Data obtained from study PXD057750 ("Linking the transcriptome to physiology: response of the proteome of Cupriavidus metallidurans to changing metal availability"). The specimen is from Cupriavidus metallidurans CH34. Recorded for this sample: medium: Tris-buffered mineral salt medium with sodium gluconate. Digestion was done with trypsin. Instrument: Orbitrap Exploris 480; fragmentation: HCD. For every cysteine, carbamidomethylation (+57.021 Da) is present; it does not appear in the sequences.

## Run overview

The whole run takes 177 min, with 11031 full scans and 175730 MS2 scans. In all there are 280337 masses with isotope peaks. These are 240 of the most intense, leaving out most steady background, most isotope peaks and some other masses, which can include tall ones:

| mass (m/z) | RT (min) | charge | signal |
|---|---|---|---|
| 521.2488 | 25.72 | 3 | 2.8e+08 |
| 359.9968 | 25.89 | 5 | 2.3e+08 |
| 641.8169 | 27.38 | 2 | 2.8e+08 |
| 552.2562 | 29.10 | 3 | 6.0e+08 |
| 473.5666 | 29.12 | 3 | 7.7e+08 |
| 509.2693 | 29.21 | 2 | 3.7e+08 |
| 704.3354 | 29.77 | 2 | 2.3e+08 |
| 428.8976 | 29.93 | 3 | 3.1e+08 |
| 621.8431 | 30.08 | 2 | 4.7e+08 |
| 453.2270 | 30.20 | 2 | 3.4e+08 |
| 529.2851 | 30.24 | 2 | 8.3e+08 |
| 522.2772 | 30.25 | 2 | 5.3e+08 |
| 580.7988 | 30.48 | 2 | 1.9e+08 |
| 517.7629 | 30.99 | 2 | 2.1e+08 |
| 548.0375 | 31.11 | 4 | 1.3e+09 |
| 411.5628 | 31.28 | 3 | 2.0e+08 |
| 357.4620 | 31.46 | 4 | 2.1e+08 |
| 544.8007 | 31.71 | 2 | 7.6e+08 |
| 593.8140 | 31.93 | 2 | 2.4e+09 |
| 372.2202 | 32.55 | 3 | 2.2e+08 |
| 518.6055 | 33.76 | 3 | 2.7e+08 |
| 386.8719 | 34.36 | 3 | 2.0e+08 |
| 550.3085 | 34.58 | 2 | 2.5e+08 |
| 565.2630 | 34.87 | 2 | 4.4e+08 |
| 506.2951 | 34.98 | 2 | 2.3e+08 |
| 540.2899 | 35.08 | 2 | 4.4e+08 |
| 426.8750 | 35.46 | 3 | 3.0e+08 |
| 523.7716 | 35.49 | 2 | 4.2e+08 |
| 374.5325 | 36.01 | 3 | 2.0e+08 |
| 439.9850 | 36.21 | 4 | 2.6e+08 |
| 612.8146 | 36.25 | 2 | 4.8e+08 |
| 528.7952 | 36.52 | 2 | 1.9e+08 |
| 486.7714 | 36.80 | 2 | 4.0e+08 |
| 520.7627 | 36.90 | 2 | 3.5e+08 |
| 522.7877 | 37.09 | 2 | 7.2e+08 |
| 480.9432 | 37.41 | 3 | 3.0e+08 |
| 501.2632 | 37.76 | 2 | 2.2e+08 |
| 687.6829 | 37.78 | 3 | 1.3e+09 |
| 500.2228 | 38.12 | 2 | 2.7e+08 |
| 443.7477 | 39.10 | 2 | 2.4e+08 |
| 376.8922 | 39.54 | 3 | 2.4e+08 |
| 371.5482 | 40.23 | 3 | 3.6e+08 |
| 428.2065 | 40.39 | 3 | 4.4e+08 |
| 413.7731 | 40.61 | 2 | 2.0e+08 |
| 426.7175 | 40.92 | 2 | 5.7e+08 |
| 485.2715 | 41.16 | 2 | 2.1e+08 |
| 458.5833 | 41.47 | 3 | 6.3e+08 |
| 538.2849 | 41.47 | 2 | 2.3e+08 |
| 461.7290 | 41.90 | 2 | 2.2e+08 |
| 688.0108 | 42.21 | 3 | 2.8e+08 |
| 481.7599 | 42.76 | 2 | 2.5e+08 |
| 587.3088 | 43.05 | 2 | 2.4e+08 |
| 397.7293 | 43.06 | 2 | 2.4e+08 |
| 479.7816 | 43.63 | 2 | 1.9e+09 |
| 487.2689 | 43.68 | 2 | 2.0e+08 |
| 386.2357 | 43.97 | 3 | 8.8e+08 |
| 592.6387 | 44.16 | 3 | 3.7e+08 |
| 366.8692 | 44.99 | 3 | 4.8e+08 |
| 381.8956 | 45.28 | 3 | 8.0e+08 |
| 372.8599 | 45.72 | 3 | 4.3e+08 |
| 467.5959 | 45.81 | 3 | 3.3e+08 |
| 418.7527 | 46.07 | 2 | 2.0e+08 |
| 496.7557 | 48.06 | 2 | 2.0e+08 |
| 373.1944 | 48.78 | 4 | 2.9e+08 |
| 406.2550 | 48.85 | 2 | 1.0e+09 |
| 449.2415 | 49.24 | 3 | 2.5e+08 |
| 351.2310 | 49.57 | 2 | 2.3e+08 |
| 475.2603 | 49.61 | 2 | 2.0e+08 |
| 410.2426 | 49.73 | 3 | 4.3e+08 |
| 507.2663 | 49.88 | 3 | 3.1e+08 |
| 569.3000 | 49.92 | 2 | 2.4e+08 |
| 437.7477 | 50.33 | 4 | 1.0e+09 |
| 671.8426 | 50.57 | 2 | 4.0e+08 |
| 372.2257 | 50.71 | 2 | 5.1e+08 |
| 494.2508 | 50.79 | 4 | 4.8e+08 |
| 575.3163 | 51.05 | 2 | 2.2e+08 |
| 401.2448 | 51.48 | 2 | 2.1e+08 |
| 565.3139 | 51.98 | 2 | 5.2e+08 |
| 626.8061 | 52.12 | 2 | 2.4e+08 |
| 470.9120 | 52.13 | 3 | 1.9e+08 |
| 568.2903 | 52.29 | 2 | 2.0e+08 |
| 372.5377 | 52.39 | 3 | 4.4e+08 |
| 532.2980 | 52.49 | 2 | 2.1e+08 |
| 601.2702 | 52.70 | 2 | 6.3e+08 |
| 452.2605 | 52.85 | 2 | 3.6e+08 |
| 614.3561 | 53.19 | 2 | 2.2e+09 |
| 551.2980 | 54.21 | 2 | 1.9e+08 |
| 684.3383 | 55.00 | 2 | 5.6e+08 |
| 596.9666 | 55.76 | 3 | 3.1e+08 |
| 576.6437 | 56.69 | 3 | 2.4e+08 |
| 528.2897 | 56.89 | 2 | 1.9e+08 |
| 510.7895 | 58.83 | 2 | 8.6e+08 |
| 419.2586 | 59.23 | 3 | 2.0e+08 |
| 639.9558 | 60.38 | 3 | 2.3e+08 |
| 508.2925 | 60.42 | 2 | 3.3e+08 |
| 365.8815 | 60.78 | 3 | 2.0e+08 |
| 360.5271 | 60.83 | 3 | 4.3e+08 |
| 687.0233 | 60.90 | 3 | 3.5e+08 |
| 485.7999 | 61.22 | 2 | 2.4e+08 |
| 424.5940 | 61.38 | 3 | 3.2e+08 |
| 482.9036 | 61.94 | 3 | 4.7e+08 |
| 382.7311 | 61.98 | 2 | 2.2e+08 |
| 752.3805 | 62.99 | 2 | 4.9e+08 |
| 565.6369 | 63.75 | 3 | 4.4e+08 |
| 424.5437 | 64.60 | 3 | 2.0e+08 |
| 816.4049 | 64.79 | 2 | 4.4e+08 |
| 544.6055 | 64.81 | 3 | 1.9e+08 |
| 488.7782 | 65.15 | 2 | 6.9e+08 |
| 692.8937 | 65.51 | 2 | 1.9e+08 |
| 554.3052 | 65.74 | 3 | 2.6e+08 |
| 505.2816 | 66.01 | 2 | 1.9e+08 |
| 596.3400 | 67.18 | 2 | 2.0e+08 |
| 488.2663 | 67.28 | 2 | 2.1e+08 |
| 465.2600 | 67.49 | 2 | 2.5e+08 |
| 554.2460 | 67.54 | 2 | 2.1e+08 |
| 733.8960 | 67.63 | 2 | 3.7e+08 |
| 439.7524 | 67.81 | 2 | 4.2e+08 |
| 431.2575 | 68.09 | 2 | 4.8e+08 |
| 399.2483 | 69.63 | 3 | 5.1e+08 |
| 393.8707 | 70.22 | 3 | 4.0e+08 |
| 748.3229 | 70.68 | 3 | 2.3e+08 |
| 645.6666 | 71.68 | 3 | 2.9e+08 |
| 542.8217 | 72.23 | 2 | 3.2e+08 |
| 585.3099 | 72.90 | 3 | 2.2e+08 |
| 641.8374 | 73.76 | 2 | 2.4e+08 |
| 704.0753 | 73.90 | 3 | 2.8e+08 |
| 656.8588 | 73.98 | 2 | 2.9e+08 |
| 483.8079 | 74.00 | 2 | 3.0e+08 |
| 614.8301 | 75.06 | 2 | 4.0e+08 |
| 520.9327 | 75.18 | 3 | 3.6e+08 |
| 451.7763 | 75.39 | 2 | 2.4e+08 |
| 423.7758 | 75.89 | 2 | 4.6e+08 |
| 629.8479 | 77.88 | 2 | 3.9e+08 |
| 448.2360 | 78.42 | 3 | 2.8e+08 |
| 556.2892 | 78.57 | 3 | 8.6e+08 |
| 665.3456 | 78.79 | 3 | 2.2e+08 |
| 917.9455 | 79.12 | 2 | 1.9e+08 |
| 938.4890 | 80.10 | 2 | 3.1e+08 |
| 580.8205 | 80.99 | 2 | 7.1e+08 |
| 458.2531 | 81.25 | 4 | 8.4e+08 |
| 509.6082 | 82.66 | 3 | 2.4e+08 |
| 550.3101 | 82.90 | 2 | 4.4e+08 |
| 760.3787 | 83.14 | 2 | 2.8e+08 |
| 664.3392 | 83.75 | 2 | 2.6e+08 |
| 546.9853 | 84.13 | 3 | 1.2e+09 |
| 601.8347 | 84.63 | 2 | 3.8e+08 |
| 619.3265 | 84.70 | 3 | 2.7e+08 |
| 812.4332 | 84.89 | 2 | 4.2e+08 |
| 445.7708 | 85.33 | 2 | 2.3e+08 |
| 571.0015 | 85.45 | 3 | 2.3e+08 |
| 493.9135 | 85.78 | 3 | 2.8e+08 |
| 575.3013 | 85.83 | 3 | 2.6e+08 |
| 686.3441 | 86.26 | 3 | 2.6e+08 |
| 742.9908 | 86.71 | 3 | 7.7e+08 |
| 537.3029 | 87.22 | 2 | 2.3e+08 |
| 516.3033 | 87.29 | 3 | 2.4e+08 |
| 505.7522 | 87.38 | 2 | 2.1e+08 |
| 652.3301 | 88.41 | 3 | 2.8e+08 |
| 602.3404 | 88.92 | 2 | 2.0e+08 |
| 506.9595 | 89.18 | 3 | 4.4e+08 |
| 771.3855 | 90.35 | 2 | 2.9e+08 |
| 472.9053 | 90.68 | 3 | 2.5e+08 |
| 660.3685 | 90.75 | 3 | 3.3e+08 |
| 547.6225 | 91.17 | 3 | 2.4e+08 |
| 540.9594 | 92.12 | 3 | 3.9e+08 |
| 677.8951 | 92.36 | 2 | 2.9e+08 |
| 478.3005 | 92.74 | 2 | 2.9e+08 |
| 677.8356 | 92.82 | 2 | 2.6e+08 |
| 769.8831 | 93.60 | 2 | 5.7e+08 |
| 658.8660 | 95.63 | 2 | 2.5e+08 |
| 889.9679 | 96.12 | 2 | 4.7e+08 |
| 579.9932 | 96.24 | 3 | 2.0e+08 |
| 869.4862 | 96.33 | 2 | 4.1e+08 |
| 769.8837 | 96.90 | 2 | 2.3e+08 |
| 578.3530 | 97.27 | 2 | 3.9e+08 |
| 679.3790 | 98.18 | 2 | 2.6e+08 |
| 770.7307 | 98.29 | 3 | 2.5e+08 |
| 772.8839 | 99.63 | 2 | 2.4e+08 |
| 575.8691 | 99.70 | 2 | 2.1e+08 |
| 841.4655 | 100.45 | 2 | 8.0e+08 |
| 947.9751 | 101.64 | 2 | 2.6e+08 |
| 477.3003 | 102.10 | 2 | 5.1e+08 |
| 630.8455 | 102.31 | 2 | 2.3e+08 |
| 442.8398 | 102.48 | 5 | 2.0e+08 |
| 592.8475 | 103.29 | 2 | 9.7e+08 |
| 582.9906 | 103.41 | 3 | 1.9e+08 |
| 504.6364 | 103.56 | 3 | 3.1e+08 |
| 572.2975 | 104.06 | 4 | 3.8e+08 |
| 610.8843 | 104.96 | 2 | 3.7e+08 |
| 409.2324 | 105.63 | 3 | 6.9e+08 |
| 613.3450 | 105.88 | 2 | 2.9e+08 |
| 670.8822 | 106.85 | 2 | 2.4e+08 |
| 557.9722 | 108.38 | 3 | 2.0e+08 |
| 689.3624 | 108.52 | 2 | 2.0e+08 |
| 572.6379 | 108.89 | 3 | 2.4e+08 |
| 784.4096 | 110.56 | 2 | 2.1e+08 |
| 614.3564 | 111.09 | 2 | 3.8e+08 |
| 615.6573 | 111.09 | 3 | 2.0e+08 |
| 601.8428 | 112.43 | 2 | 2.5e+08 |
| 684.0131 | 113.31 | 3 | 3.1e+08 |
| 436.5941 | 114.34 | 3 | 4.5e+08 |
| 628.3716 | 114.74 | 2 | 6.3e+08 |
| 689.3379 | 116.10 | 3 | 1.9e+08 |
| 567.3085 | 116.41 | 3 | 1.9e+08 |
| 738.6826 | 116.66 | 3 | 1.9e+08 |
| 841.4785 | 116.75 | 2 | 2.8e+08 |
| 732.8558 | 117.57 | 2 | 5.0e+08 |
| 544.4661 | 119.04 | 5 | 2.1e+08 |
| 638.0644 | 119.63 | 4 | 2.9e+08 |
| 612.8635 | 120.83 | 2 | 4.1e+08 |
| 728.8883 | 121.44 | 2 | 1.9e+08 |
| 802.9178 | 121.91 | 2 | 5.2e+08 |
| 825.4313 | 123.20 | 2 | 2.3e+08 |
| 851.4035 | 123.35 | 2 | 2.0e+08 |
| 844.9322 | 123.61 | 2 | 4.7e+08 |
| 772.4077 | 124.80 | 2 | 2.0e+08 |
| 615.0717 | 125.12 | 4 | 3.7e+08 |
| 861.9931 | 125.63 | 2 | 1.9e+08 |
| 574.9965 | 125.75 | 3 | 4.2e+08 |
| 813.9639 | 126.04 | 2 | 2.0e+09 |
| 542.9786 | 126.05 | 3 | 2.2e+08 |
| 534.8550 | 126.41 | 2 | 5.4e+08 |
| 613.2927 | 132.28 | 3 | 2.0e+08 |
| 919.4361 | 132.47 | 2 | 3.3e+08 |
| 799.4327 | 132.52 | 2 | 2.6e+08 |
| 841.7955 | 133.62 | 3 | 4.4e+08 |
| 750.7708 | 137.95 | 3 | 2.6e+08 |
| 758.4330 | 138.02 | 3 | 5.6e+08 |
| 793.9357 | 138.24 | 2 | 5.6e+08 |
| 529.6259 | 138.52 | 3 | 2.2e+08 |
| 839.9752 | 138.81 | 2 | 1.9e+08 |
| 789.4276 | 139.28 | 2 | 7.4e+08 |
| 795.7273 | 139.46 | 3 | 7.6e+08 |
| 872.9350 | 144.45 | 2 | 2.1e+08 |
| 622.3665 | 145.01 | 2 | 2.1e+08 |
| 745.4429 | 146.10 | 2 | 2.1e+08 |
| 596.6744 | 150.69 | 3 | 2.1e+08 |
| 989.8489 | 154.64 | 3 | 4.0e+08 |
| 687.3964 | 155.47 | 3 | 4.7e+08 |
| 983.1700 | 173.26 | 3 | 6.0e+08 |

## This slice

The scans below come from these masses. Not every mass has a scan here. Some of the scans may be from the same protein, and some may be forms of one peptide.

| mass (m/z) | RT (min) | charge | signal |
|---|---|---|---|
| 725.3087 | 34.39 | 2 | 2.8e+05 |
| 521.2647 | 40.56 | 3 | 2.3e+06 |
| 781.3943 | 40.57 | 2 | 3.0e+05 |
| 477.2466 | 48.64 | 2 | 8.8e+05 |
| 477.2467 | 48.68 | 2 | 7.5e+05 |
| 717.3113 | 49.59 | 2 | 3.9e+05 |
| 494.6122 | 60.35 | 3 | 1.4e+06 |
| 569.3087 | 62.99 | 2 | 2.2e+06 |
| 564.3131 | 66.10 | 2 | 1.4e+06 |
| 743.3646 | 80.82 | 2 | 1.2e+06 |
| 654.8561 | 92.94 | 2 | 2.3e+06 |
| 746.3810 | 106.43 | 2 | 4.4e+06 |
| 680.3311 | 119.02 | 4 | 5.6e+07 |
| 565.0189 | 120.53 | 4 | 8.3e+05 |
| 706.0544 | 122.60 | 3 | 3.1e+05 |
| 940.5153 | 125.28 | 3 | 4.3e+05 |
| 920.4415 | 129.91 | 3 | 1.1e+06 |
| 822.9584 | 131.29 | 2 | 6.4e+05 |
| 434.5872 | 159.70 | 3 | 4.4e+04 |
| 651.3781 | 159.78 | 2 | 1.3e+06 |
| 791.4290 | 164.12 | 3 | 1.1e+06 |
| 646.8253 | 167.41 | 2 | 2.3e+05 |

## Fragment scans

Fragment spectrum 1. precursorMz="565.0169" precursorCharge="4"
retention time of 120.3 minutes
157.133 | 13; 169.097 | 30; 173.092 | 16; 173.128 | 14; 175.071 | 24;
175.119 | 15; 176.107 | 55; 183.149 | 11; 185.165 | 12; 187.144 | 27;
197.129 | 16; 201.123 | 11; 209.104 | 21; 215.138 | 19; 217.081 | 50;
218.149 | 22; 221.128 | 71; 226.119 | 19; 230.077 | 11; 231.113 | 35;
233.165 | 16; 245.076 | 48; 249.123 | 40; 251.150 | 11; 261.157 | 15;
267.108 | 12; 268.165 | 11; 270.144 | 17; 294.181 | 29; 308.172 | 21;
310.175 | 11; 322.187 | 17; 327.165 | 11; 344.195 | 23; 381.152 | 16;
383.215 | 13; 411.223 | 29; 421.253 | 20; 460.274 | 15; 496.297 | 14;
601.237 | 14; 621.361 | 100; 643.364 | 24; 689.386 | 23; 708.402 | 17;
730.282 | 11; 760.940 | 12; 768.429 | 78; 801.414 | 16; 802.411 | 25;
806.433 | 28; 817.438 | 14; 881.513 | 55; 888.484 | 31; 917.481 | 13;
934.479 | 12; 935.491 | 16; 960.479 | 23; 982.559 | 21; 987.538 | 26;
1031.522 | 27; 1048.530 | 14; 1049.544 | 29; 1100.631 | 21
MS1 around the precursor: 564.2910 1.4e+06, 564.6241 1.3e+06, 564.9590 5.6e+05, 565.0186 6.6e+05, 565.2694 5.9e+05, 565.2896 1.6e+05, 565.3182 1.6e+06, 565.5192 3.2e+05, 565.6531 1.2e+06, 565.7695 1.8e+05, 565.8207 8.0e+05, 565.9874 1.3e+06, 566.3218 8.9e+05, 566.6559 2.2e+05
Peak assignments: 267.108 b2, 294.181 y2, 344.195 y8+++, 381.152 b3, 601.237 b5, 730.282 b6, 917.481 y7
Best match: HENYGETGMAHLLEHLMFK [90%]
Protein: Peptidase M16-like protein, possible Zn-dependent (Rmet_5911, Q1LAQ6)
Probable co-eluting peptide: SSLVAHLVAQTQLEAK, charge 3, m/z 565.65; its peaks: 175.071 b2, 218.149 y2, 460.274 y4, 689.386 y6, 708.402 b7, 817.438 y7, 1100.631 y10

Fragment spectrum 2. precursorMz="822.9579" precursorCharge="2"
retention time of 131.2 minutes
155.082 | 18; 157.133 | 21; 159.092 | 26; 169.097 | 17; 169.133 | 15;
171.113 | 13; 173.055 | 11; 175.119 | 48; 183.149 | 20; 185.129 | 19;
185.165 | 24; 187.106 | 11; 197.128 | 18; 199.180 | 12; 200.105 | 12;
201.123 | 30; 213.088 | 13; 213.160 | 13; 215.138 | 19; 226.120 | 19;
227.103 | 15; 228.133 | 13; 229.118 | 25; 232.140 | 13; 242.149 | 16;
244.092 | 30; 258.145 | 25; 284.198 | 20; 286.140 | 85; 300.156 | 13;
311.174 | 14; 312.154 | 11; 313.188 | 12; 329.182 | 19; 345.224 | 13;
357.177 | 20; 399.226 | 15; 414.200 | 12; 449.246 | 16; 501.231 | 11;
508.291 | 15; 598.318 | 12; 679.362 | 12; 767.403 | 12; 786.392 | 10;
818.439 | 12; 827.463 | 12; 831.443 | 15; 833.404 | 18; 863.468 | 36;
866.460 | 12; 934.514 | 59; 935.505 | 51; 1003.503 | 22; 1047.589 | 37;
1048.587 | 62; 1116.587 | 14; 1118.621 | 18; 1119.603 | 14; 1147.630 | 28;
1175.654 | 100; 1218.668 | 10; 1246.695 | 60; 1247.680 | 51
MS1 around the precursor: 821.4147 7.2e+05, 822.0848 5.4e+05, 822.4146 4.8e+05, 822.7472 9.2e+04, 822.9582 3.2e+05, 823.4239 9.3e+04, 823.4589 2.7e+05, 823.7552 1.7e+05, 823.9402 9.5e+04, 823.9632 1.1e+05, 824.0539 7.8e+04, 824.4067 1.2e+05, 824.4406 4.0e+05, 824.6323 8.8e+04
Peak assignments: 173.055 b2, 175.119 y1, 200.105 internal-AGA, 232.140 y2, 242.149 internal-LAG, 258.145 a3, 284.198 internal-GLL, 286.140 b3, 313.188 internal-LAGA, 345.224 y3, 399.226 b4, 508.291 y4, 598.318 b7, 863.468 y7, 934.514 y8, 1047.589 y9, 1118.621 y10, 1119.603 b12-H2O, 1175.654 y11, 1246.695 y12
Best match: DGLLAGALANQLYLGR [99%]
Protein: Peptidase M16-like protein, possible Zn-dependent (Rmet_5911, Q1LAQ6)

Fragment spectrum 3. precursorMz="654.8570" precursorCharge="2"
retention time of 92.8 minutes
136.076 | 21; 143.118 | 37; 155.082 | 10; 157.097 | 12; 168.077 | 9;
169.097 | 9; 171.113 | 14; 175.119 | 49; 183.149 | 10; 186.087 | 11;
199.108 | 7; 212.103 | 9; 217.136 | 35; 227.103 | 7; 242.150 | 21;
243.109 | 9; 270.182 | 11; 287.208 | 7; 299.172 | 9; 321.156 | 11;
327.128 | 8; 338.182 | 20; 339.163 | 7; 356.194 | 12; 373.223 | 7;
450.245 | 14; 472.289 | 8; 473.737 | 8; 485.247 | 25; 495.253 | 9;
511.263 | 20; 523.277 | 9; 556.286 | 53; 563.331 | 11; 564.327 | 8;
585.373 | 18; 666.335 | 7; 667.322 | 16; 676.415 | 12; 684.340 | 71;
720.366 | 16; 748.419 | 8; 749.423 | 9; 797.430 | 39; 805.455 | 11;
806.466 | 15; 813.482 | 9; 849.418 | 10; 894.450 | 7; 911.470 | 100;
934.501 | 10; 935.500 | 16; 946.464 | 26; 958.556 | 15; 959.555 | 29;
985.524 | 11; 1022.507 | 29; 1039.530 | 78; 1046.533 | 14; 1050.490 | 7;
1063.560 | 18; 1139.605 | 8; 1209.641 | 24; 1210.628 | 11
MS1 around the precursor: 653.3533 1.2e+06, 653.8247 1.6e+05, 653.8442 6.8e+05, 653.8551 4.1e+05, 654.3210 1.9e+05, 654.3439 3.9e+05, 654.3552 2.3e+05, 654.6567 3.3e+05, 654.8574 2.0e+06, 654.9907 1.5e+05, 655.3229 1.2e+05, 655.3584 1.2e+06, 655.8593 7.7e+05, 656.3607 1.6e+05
Peak assignments: 136.076 imm(Y), 143.118 internal-GI-CO, 157.097 b2, 171.113 internal-GI, 175.119 y1, 242.150 internal-IQ, 243.109 internal-QN, 270.182 b3, 299.172 internal-GIQ, 321.156 y2-NH3, 338.182 y2, 356.194 internal-IQN, 485.247 y3, 495.253 b5-NH3, 556.286 y4, 667.322 y5-NH3, 684.340 y5, 797.430 y6, 894.450 y7-NH3, 911.470 y7, 1022.507 y8-NH3, 1039.530 y8, 1209.641 y10
Best match: VGIQNLQAFYR [99%]
Protein: Peptidase M16-like protein, possible Zn-dependent (Rmet_5911, Q1LAQ6)

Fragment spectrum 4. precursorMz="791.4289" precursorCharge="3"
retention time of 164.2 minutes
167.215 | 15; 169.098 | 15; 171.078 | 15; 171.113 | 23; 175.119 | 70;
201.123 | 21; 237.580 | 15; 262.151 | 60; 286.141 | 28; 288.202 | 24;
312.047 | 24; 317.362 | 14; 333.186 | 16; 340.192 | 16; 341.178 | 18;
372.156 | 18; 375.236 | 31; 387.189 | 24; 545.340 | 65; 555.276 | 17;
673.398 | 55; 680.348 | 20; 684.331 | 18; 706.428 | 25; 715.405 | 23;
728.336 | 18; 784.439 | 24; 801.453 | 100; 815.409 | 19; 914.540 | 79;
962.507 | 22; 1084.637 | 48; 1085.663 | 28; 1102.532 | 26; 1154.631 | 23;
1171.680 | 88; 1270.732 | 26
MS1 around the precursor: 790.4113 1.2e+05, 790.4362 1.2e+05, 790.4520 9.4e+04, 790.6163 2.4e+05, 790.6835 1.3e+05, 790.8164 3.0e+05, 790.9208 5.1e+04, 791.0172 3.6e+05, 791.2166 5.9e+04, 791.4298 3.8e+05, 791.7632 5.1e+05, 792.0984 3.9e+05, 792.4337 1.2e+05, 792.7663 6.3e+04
Peak assignments: 171.113 internal-GI, 175.119 y1, 201.123 internal-LS, 262.151 y2, 286.141 b3, 375.236 y3, 387.189 b4, 545.340 y5, 555.276 b6-H2O, 673.398 y6, 684.331 b7-H2O, 784.439 y7-NH3, 801.453 y7, 815.409 b8, 914.540 y8, 1084.637 y10, 1102.532 b11, 1154.631 y11-NH3, 1171.680 y11, 1270.732 y12
Best match: DGITSVELSEAVSGLLQQGLISR [99%]
Protein: Peptidase M16-like protein, possible Zn-dependent (Rmet_5911, Q1LAQ6)

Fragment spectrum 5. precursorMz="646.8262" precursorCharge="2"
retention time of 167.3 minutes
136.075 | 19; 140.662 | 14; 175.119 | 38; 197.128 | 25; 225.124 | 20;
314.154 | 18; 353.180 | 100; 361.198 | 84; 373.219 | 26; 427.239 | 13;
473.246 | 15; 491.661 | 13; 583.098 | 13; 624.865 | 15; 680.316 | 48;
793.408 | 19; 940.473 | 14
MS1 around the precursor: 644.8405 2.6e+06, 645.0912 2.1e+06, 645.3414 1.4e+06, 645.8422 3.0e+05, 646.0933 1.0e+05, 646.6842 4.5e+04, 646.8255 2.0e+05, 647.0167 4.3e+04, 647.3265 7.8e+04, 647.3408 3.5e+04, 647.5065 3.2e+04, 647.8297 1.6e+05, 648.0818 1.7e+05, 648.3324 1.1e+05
Peak assignments: 175.119 y1, 197.128 a2, 225.124 b2, 353.180 b3, 361.198 y2, 680.316 y5, 793.408 y6, 940.473 y7
Best match: (pyro)-QIQFLFGDWR [99%]
Protein: Peptidase M16-like protein, possible Zn-dependent (Rmet_5911, Q1LAQ6)

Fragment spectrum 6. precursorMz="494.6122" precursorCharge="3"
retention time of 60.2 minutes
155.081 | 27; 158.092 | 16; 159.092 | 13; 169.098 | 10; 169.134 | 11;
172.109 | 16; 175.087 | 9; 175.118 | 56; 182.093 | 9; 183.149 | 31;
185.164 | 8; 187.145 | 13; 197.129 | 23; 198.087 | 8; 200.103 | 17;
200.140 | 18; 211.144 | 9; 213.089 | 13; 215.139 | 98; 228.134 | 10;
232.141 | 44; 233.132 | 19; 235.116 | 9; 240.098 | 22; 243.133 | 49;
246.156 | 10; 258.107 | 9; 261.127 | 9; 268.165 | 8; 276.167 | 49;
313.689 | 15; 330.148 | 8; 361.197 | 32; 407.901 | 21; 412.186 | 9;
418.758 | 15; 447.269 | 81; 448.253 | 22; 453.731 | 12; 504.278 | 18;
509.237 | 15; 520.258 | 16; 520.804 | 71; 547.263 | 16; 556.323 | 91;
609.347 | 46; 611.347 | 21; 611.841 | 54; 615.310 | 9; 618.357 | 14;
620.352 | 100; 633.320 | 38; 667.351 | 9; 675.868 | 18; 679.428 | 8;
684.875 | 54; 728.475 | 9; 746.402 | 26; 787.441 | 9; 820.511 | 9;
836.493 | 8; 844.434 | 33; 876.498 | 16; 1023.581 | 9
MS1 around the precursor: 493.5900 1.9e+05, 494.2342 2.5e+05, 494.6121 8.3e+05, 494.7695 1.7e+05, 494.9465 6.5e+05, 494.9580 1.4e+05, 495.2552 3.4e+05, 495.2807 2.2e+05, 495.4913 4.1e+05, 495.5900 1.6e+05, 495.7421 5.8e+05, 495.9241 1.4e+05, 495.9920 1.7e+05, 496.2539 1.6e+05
Peak assignments: 155.081 internal-GP, 158.092 y1-NH3, 172.109 internal-QA-CO, 175.118 y1, 183.149 internal-PI-CO, 200.103 internal-QA, 211.144 internal-PI, 215.139 a2, 240.098 internal-EQ-H2O, 243.133 b2, 258.107 internal-EQ, 268.165 internal-GPI, 276.167 y2, 313.689 y5++, 418.758 y7++, 447.269 y8++, 520.804 y9++, 556.323 y10++, 609.347 y5-NH3, 611.347 y11-H2O++, 611.841 y11-NH3++, 620.352 y11++, 675.868 y12-H2O++, 684.875 y12++, 876.498 y8-NH3, 1023.581 y9-NH3
Best match: IEQAFGPIPRPTR [99%]
Protein: Peptidase M16-like protein, possible Zn-dependent (Rmet_5911, Q1LAQ6)

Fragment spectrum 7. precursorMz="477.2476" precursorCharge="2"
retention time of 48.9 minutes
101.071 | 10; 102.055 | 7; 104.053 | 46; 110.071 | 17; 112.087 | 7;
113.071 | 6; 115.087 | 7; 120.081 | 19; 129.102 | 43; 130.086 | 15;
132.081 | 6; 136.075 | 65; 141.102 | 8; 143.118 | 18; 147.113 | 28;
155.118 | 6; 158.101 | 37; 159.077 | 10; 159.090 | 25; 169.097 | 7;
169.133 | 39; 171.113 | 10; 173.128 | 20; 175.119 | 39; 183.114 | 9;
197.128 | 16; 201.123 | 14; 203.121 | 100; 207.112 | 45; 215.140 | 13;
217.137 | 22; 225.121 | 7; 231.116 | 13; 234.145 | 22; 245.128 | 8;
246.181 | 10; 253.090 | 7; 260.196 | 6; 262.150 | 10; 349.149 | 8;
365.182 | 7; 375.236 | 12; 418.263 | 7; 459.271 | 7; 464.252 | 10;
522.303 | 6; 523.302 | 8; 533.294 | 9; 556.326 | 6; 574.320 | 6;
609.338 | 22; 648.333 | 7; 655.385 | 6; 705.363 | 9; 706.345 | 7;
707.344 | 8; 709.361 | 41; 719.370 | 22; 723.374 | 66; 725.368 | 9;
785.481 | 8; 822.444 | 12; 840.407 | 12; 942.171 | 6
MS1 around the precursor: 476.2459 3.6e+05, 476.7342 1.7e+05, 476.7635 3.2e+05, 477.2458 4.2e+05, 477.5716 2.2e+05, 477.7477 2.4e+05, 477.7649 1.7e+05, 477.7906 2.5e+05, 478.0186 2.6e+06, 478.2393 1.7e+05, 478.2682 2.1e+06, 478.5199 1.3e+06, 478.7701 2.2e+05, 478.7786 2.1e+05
Peak assignments: 104.053 imm(M), 112.087 imm(R-NH3), 120.081 imm(F), 175.119 y1, 203.121 a2, 231.116 b2, 245.128 y2-NH3, 262.150 y2, 349.149 internal-NSF, 375.236 y3, 522.303 y4, 609.338 y5, 705.363 y6-H2O, 706.345 y6-NH3, 723.374 y6, 822.444 y7
Best match: MVNSFISR [99%]
Protein: Peptidase M16-like protein, possible Zn-dependent (Rmet_5911, Q1LAQ6)

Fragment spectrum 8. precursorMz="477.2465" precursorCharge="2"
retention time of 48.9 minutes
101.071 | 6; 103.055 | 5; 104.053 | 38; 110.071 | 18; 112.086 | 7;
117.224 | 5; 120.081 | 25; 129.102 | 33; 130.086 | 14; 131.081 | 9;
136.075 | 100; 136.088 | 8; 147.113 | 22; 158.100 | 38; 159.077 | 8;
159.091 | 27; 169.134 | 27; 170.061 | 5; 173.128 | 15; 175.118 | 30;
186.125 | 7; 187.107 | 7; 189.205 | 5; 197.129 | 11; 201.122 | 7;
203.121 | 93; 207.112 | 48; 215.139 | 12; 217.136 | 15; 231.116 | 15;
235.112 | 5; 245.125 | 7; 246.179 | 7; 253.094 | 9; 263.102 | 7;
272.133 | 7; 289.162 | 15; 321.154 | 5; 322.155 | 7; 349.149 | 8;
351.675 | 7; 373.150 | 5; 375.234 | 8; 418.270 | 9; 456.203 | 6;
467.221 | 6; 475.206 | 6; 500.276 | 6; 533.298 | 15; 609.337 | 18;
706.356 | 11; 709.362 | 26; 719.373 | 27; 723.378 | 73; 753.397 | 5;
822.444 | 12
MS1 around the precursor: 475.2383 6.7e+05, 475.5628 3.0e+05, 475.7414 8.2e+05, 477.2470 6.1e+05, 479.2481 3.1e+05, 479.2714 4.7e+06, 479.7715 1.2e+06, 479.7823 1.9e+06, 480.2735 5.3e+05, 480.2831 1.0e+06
Same precursor as scan 7 and at about the same time. Shared peaks include scan 7's b2, y1, y3, y5, y6 and y7.
Peak assignments: 104.053 imm(M), 112.086 imm(R-NH3), 120.081 imm(F), 175.118 y1, 203.121 a2, 231.116 b2, 245.125 y2-NH3, 349.149 internal-NSF, 375.234 y3, 609.337 y5, 706.356 y6-NH3, 723.378 y6, 822.444 y7
Best match: MVNSFISR [98%]
Protein: Peptidase M16-like protein, possible Zn-dependent (Rmet_5911, Q1LAQ6)

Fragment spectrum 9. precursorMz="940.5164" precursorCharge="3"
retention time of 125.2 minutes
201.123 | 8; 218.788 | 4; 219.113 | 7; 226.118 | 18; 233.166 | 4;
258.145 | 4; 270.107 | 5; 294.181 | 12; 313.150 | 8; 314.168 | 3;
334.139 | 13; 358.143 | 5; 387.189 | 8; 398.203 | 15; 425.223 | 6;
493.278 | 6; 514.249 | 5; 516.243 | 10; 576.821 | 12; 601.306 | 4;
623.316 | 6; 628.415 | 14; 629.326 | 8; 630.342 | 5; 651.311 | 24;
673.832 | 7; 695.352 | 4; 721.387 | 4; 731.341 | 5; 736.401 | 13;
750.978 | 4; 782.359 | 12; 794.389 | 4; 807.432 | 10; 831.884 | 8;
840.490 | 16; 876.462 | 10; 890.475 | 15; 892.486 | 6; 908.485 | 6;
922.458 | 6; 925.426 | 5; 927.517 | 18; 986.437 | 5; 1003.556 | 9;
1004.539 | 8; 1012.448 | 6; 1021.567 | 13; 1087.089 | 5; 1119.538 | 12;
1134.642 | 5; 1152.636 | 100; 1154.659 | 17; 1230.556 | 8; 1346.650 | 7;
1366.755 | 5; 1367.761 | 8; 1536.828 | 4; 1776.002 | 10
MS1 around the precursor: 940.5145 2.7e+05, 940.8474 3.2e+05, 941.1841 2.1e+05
Peak assignments: 201.123 b2, 258.145 b3, 270.107 internal-PGD, 313.150 internal-PQS, 334.139 internal-GEF, 387.189 b4, 398.203 internal-PGDK, 514.249 b10-NH3++, 516.243 b5-H2O, 576.821 y11++, 623.316 internal-PGDKPQ, 628.415 y6, 629.326 b6-H2O, 840.490 y8, 927.517 y9, 1087.089 y21++, 1134.642 y11-H2O, 1152.636 y11, 1366.755 y13, 1367.761 y13 13C, 1536.828 b15-H2O, 1776.002 y17
Best match: TVGEFLPGDKPQLATIPQSPDVAALVR [90%]
Protein: Peptidase M16-like protein, possible Zn-dependent (Rmet_5911, Q1LAQ6)

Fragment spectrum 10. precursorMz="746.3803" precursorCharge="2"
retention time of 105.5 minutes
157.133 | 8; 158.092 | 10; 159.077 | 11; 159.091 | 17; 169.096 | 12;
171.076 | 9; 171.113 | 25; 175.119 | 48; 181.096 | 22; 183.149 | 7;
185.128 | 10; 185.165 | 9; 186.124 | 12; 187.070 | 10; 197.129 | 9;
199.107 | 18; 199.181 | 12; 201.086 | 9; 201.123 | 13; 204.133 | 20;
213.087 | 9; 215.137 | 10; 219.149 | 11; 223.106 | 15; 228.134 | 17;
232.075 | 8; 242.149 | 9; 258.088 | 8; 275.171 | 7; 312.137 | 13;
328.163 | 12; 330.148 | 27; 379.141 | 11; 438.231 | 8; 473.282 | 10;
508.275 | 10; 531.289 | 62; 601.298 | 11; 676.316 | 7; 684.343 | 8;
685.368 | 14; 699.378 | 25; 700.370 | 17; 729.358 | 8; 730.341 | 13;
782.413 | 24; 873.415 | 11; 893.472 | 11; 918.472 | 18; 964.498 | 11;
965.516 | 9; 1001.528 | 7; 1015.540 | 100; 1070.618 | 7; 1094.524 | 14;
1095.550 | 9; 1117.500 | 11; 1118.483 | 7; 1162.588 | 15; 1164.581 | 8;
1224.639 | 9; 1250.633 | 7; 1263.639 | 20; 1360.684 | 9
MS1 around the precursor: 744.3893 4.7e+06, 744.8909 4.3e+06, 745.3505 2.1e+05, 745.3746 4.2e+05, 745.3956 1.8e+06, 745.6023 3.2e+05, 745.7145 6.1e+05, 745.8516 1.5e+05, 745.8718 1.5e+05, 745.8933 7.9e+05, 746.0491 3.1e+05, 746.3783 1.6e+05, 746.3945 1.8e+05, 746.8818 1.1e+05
Peak assignments: 158.092 y1-NH3, 175.119 y1, 312.137 b3-H2O, 330.148 b3, 508.275 y9++, 918.472 y8, 1015.540 y9, 1162.588 y10, 1263.639 y11, 1360.684 y12
Best match: MPTFPSAELETLR [99%]
Protein: Peptidase M16-like protein, possible Zn-dependent (Rmet_5911, Q1LAQ6)
Probable co-eluting peptide: LGGTCAFIDAEHALDVQYAGK, charge 3, m/z 746.03; its peaks: 171.113 b2, 204.133 y2, 228.134 b3, 275.171 y3, 438.231 y4, 964.498 y9

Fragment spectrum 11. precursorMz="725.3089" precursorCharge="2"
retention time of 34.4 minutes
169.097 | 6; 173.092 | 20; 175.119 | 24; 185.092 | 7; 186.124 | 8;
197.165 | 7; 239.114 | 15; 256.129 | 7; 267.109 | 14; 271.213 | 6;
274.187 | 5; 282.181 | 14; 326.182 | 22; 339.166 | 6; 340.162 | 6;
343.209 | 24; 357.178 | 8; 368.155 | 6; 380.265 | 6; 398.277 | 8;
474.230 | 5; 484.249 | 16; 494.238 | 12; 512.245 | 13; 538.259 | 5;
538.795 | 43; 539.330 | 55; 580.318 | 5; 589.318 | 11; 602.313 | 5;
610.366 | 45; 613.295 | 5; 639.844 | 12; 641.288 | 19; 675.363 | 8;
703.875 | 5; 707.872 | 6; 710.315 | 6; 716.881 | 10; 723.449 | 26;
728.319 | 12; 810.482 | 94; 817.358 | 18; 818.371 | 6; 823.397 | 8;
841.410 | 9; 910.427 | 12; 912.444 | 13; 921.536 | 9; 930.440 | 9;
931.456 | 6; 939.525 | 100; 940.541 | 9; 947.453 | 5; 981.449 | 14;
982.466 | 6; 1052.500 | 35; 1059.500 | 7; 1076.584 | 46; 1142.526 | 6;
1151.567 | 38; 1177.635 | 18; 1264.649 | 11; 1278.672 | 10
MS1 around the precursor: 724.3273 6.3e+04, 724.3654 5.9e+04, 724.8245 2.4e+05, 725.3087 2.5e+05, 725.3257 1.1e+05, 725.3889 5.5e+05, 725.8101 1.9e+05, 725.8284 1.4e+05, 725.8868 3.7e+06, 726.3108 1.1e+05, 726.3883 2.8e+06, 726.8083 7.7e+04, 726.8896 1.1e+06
Peak assignments: 175.119 y1, 817.358 y7, 912.444 y8-H2O, 930.440 y8, 1059.500 y9, 1142.526 y10-CH4SO
Best match: NEM(ox)EIGENNPMR [90%]
Protein: Peptidase M16-like protein, possible Zn-dependent (Rmet_5911, Q1LAQ6)
Probable co-eluting peptide: TATTHESLAPVPAR, charge 2, m/z 725.89; its peaks: 173.092 b2, 343.209 y3, 512.245 b5, 539.330 y5, 610.366 y6, 641.288 b6, 723.449 y7, 728.319 b7, 810.482 y8, 841.410 b8, 939.525 y9, 1076.584 y10, 1177.635 y11, 1278.672 y12

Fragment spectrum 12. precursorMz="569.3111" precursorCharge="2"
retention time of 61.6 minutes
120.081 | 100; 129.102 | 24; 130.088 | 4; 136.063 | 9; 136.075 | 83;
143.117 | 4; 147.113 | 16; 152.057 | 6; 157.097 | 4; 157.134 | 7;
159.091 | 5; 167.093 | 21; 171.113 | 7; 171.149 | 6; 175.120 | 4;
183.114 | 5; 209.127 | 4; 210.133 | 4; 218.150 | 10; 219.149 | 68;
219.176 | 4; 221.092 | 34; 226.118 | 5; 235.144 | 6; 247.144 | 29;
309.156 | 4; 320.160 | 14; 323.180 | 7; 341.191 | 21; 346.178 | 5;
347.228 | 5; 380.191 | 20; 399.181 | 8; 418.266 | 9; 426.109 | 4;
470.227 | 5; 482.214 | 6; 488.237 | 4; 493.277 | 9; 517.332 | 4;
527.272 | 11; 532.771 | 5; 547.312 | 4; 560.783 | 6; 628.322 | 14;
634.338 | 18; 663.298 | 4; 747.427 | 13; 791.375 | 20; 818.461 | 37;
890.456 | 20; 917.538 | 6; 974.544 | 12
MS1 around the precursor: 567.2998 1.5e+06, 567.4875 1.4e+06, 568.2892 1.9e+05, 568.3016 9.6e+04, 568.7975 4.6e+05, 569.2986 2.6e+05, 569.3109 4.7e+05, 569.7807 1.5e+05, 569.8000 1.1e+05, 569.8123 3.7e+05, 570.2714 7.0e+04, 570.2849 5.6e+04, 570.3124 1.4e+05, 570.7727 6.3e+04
Peak assignments: 129.102 y1-H2O, 130.088 y1-NH3, 136.075 imm(Y), 147.113 y1, 218.150 y2, 221.092 b2, 309.156 y6-NH3++, 320.160 b3, 418.266 y4, 547.312 y5, 634.338 y6, 747.427 y7, 818.461 y8, 917.538 y9, 974.544 y10
Best match: YGVALSESIAK [99%]
Protein: Peptidase M16-like protein, possible Zn-dependent (Rmet_5911, Q1LAQ6)

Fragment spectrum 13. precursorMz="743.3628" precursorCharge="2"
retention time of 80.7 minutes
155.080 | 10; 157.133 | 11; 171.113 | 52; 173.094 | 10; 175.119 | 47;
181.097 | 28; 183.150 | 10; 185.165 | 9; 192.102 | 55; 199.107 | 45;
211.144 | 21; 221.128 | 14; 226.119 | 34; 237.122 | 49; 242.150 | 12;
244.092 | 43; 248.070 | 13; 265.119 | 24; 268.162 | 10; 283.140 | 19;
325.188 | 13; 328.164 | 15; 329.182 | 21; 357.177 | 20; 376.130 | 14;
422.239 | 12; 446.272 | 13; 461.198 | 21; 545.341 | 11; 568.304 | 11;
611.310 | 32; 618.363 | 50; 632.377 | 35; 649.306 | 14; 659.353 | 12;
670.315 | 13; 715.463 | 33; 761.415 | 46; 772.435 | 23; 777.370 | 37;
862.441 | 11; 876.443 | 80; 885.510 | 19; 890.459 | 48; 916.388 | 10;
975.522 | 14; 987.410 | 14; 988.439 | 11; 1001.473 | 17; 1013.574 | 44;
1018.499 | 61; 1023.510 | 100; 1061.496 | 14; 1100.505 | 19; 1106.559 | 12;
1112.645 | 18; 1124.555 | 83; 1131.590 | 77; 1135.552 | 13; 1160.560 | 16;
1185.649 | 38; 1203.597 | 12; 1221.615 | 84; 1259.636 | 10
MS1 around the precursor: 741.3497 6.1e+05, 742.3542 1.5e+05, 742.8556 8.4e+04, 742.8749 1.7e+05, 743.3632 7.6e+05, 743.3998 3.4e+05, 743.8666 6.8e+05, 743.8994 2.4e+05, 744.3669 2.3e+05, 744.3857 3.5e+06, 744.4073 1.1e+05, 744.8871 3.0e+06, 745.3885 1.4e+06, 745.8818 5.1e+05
Peak assignments: 175.119 y1, 237.122 a2, 265.119 b2, 446.272 y4, 545.341 y5, 611.310 y11++, 632.377 y6, 761.415 y7, 876.443 y8, 1023.510 y9, 1106.559 y10-H2O, 1124.555 y10, 1203.597 y11-H2O, 1221.615 y11
Best match: YTPTFDESVASLR [99%]
Protein: Peptidase M16-like protein, possible Zn-dependent (Rmet_5911, Q1LAQ6)

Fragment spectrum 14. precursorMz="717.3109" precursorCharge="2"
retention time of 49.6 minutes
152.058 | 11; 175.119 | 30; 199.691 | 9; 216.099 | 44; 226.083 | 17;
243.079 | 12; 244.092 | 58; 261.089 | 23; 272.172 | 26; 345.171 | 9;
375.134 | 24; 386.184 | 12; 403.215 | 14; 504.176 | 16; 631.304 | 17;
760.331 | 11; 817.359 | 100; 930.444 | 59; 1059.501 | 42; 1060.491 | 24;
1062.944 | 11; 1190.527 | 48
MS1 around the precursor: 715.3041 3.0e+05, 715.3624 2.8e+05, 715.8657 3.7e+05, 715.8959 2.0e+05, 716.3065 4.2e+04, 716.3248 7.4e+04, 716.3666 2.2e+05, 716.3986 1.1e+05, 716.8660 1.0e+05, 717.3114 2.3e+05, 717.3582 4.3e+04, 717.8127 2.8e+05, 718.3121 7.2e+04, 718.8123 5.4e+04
Relative to scan 11, this peptide measures about 16.00 Da lighter. The peaks in common include that scan's y1, y7, y8 and y9.
Peak assignments: 175.119 y1, 216.099 a2, 226.083 b2-H2O, 243.079 internal-EM-H2O, 244.092 b2, 261.089 internal-EM, 375.134 b3, 386.184 y3-NH3, 403.215 y3, 504.176 b4, 631.304 y5, 760.331 y6, 817.359 y7, 930.444 y8, 1059.501 y9, 1190.527 y10
Best match: NEMEIGENNPMR [99%]
Protein: Peptidase M16-like protein, possible Zn-dependent (Rmet_5911, Q1LAQ6)

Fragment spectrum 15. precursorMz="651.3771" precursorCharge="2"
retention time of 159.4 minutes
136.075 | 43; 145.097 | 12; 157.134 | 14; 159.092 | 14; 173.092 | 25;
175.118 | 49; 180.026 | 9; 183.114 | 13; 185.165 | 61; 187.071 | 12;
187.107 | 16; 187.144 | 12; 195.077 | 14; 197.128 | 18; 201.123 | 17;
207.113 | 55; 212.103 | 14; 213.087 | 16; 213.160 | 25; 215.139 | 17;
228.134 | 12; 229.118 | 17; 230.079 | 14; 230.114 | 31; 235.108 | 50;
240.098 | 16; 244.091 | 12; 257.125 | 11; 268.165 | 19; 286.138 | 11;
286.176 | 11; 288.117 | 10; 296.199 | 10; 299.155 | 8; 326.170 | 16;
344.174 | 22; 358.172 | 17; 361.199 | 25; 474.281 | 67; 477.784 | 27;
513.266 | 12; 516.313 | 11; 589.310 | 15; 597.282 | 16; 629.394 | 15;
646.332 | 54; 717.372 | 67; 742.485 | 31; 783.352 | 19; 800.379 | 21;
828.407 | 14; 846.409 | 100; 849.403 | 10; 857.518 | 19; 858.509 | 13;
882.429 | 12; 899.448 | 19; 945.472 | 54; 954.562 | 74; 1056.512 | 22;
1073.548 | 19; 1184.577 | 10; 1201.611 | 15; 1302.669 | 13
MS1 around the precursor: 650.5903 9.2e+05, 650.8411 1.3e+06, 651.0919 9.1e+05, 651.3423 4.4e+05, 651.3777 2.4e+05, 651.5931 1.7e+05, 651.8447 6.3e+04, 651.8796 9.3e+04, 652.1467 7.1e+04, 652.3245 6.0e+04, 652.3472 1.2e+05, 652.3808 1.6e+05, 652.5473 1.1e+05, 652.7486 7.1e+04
Peak assignments: 136.075 imm(Y), 175.118 y1, 207.113 a2, 235.108 b2, 326.170 internal-LPD, 477.784 y8++, 516.313 y4, 629.394 y5, 742.485 y6, 857.518 y7, 954.562 y8
Best match: AYLPDLLDLLR [99%]
Protein: Peptidase M16-like protein, possible Zn-dependent (Rmet_5911, Q1LAQ6)

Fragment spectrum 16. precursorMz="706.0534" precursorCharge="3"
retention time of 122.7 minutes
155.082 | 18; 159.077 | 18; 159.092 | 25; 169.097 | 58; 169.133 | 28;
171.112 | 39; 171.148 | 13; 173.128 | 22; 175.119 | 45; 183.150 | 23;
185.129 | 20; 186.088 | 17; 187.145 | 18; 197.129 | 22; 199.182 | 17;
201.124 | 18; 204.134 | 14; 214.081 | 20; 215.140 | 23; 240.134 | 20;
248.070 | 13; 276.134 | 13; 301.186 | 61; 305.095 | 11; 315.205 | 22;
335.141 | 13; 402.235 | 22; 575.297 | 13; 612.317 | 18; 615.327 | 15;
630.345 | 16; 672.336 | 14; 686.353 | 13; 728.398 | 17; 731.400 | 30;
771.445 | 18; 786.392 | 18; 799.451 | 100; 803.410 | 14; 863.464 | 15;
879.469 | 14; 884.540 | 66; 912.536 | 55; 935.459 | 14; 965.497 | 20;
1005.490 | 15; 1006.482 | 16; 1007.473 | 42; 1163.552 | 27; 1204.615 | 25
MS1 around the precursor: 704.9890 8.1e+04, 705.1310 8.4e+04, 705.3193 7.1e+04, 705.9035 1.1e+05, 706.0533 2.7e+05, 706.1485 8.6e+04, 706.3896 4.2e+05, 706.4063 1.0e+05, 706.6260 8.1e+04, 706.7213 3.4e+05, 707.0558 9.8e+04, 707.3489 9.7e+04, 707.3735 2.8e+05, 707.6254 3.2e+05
Peak assignments: 204.134 y2, 240.134 internal-PAA, 301.186 y3, 402.235 y4, 615.327 b5, 630.345 y6, 686.353 y14-NH3++, 728.398 b6, 731.400 y7, 799.451 b7, 884.540 a8, 912.536 b8, 965.497 y9, 1204.615 y12
Best match: VDRPFIAIPAASFTLDTPGK [99%]
Protein: Peptidase M16-like protein, possible Zn-dependent (Rmet_5911, Q1LAQ6)

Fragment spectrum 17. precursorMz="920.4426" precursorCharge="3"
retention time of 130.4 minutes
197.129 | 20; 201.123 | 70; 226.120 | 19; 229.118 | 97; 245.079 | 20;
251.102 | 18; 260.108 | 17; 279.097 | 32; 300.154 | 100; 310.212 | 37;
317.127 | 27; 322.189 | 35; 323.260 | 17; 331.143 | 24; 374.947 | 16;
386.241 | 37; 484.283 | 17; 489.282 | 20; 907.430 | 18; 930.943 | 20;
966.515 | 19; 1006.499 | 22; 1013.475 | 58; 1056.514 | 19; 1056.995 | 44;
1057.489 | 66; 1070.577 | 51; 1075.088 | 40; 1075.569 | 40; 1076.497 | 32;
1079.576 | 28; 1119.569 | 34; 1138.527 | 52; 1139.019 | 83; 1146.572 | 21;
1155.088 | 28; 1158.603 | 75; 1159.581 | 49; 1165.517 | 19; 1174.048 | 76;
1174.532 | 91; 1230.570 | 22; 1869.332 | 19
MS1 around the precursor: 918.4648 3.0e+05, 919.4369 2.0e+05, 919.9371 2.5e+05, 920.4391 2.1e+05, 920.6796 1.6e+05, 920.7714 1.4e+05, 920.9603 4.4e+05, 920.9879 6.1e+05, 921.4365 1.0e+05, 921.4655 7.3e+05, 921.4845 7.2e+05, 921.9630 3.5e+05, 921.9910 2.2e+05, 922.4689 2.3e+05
Peak assignments: no ion series assigned
Best match: no peptide assigned

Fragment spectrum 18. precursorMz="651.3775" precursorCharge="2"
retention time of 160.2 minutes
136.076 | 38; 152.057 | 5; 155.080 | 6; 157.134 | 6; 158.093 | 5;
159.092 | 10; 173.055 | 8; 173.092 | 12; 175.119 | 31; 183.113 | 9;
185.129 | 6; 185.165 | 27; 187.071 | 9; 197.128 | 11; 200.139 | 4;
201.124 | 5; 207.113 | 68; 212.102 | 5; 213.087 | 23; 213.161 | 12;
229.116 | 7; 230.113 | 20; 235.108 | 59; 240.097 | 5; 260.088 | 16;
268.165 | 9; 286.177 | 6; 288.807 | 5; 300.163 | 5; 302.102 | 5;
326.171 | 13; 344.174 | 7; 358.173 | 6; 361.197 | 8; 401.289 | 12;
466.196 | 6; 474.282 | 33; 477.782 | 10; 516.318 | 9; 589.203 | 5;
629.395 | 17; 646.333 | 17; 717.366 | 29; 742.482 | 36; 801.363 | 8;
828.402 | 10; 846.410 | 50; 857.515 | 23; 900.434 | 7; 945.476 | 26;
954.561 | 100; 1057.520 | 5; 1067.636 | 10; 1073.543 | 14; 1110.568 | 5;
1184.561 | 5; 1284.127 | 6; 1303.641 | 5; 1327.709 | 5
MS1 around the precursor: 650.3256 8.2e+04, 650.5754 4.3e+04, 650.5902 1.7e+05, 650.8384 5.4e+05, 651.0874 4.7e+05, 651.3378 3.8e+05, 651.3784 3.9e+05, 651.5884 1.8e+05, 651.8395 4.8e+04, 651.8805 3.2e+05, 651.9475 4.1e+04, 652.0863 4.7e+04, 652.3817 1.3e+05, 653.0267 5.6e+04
Same precursor as scan 15. The peaks in common include scan 15's b2, y1, y4, y5, y6, y7, y8 and y8++.
Peak assignments: 136.076 imm(Y), 158.093 y1-NH3, 175.119 y1, 201.124 internal-DL-CO, 207.113 a2, 213.087 internal-PD, 229.116 internal-DL, 235.108 b2, 326.171 internal-LPD, 401.289 y3, 477.782 y8++, 516.318 y4, 629.395 y5, 742.482 y6, 857.515 y7, 954.561 y8, 1067.636 y9
Best match: AYLPDLLDLLR [99%]
Protein: Peptidase M16-like protein, possible Zn-dependent (Rmet_5911, Q1LAQ6)

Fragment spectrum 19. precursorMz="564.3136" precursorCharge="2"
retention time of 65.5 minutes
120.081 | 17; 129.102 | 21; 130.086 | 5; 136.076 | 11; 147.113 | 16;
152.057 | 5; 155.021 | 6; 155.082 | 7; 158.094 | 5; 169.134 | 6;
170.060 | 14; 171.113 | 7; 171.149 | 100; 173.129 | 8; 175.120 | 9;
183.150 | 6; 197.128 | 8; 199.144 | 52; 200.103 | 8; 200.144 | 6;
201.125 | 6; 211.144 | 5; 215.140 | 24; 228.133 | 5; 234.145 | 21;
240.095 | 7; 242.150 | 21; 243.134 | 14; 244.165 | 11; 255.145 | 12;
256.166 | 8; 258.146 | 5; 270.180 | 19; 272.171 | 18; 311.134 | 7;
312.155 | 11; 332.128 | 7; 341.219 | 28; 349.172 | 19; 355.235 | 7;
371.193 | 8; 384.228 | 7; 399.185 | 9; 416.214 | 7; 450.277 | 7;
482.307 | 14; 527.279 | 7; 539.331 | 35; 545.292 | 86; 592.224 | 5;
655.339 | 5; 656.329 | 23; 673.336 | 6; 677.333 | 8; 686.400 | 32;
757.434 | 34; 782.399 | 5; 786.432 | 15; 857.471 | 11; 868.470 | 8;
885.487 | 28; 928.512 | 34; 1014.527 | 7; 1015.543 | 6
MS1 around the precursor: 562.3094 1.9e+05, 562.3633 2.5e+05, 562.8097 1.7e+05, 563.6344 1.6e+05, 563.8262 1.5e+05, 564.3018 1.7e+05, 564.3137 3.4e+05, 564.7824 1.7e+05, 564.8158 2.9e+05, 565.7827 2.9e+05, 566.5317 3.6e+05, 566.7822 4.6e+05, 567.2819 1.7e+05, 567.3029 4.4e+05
Peak assignments: 120.081 imm(F), 158.094 y1-NH3, 175.120 y1, 215.140 a2, 243.134 b2, 255.145 y2-NH3, 272.171 y2, 371.193 b3, 482.307 y4, 539.331 y5, 686.400 y6, 757.434 y7, 868.470 y8-NH3, 885.487 y8, 1014.527 y9
Best match: IEQAFGPIPR [99%]
Protein: Peptidase M16-like protein, possible Zn-dependent (Rmet_5911, Q1LAQ6)

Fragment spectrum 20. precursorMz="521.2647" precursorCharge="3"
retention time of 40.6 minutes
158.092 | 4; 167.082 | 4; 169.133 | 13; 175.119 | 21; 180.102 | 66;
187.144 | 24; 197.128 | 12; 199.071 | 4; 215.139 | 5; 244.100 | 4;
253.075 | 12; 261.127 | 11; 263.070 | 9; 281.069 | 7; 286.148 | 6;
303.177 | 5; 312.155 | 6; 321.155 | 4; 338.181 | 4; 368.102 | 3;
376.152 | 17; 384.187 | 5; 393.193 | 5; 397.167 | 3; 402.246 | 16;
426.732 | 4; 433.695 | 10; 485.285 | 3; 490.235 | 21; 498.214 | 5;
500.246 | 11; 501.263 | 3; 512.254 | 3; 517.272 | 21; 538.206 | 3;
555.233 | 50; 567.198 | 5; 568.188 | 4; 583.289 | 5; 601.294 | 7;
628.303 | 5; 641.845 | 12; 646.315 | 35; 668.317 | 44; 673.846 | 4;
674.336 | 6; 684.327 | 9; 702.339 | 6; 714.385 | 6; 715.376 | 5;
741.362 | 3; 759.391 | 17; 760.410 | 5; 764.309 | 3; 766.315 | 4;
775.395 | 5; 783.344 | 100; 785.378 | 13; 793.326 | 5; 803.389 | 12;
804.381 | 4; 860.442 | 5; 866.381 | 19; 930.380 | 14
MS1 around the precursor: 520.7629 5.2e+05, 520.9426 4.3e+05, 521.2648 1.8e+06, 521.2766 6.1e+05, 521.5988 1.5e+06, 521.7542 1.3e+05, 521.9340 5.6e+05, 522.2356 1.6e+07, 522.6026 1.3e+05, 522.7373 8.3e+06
Peak assignments: 158.092 y1-NH3, 175.119 y1, 286.148 y2-NH3, 303.177 y2, 393.193 b7-H2O++, 402.246 y3, 500.246 b4, 517.272 y4, 601.294 b5, 628.303 y5-H2O, 646.315 y5, 684.327 b6-H2O, 702.339 b6, 775.395 a7, 785.378 b7-H2O, 803.389 b7, 860.442 y7
Best match: DRVETTTLEDVQR [99%]
Protein: Peptidase M16-like protein, possible Zn-dependent (Rmet_5911, Q1LAQ6)
Probable co-eluting peptide: LM(ox)DLGCYR, charge 2, m/z 522.24; its peaks: 261.127 b2, 338.181 y2, 376.152 b3, 498.214 y3, 555.233 y4, 668.317 y5, 783.344 y6, 930.380 y7

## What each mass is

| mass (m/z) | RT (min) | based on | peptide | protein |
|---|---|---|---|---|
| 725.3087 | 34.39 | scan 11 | NEM(ox)EIGENNPMR | Peptidase M16-like protein, possible Zn-dependent (Q1LAQ6) |
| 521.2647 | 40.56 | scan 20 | DRVETTTLEDVQR | Peptidase M16-like protein, possible Zn-dependent (Q1LAQ6) |
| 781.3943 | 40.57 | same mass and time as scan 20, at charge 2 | DRVETTTLEDVQR | Peptidase M16-like protein, possible Zn-dependent (Q1LAQ6) |
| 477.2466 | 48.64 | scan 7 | MVNSFISR | Peptidase M16-like protein, possible Zn-dependent (Q1LAQ6) |
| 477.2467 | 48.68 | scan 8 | MVNSFISR | Peptidase M16-like protein, possible Zn-dependent (Q1LAQ6) |
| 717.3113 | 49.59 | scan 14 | NEMEIGENNPMR | Peptidase M16-like protein, possible Zn-dependent (Q1LAQ6) |
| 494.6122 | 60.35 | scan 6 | IEQAFGPIPRPTR | Peptidase M16-like protein, possible Zn-dependent (Q1LAQ6) |
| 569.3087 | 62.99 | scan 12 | YGVALSESIAK | Peptidase M16-like protein, possible Zn-dependent (Q1LAQ6) |
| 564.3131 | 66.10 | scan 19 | IEQAFGPIPR | Peptidase M16-like protein, possible Zn-dependent (Q1LAQ6) |
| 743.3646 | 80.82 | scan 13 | YTPTFDESVASLR | Peptidase M16-like protein, possible Zn-dependent (Q1LAQ6) |
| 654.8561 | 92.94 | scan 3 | VGIQNLQAFYR | Peptidase M16-like protein, possible Zn-dependent (Q1LAQ6) |
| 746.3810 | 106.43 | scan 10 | MPTFPSAELETLR | Peptidase M16-like protein, possible Zn-dependent (Q1LAQ6) |
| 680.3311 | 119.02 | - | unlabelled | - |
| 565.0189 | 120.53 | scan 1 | HENYGETGMAHLLEHLMFK | Peptidase M16-like protein, possible Zn-dependent (Q1LAQ6) |
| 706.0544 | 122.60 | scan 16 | VDRPFIAIPAASFTLDTPGK | Peptidase M16-like protein, possible Zn-dependent (Q1LAQ6) |
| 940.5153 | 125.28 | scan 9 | TVGEFLPGDKPQLATIPQSPDVAALVR | Peptidase M16-like protein, possible Zn-dependent (Q1LAQ6) |
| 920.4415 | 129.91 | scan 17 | unlabelled | - |
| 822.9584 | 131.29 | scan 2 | DGLLAGALANQLYLGR | Peptidase M16-like protein, possible Zn-dependent (Q1LAQ6) |
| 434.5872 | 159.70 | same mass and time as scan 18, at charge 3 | AYLPDLLDLLR | Peptidase M16-like protein, possible Zn-dependent (Q1LAQ6) |
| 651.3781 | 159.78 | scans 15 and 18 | AYLPDLLDLLR | Peptidase M16-like protein, possible Zn-dependent (Q1LAQ6) |
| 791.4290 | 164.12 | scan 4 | DGITSVELSEAVSGLLQQGLISR | Peptidase M16-like protein, possible Zn-dependent (Q1LAQ6) |
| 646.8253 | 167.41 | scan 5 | (pyro)-QIQFLFGDWR | Peptidase M16-like protein, possible Zn-dependent (Q1LAQ6) |

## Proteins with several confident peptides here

- Scans 1, 2, 3, 4, 5, 6, 7, 8, 9, 10, 11, 12, 13, 14, 15, 16, 18, 19 and 20: 16 peptides of Peptidase M16-like protein, possible Zn-dependent (Rmet_5911, Q1LAQ6). These scans cover residues 94-112, 166-173, 185-196, 226-236, 261-273, 417-427, 438-450, 462-488, 605-615, 620-632, 668-680, 716-725, 733-752, 848-870 and 873-888 of its 957 residues.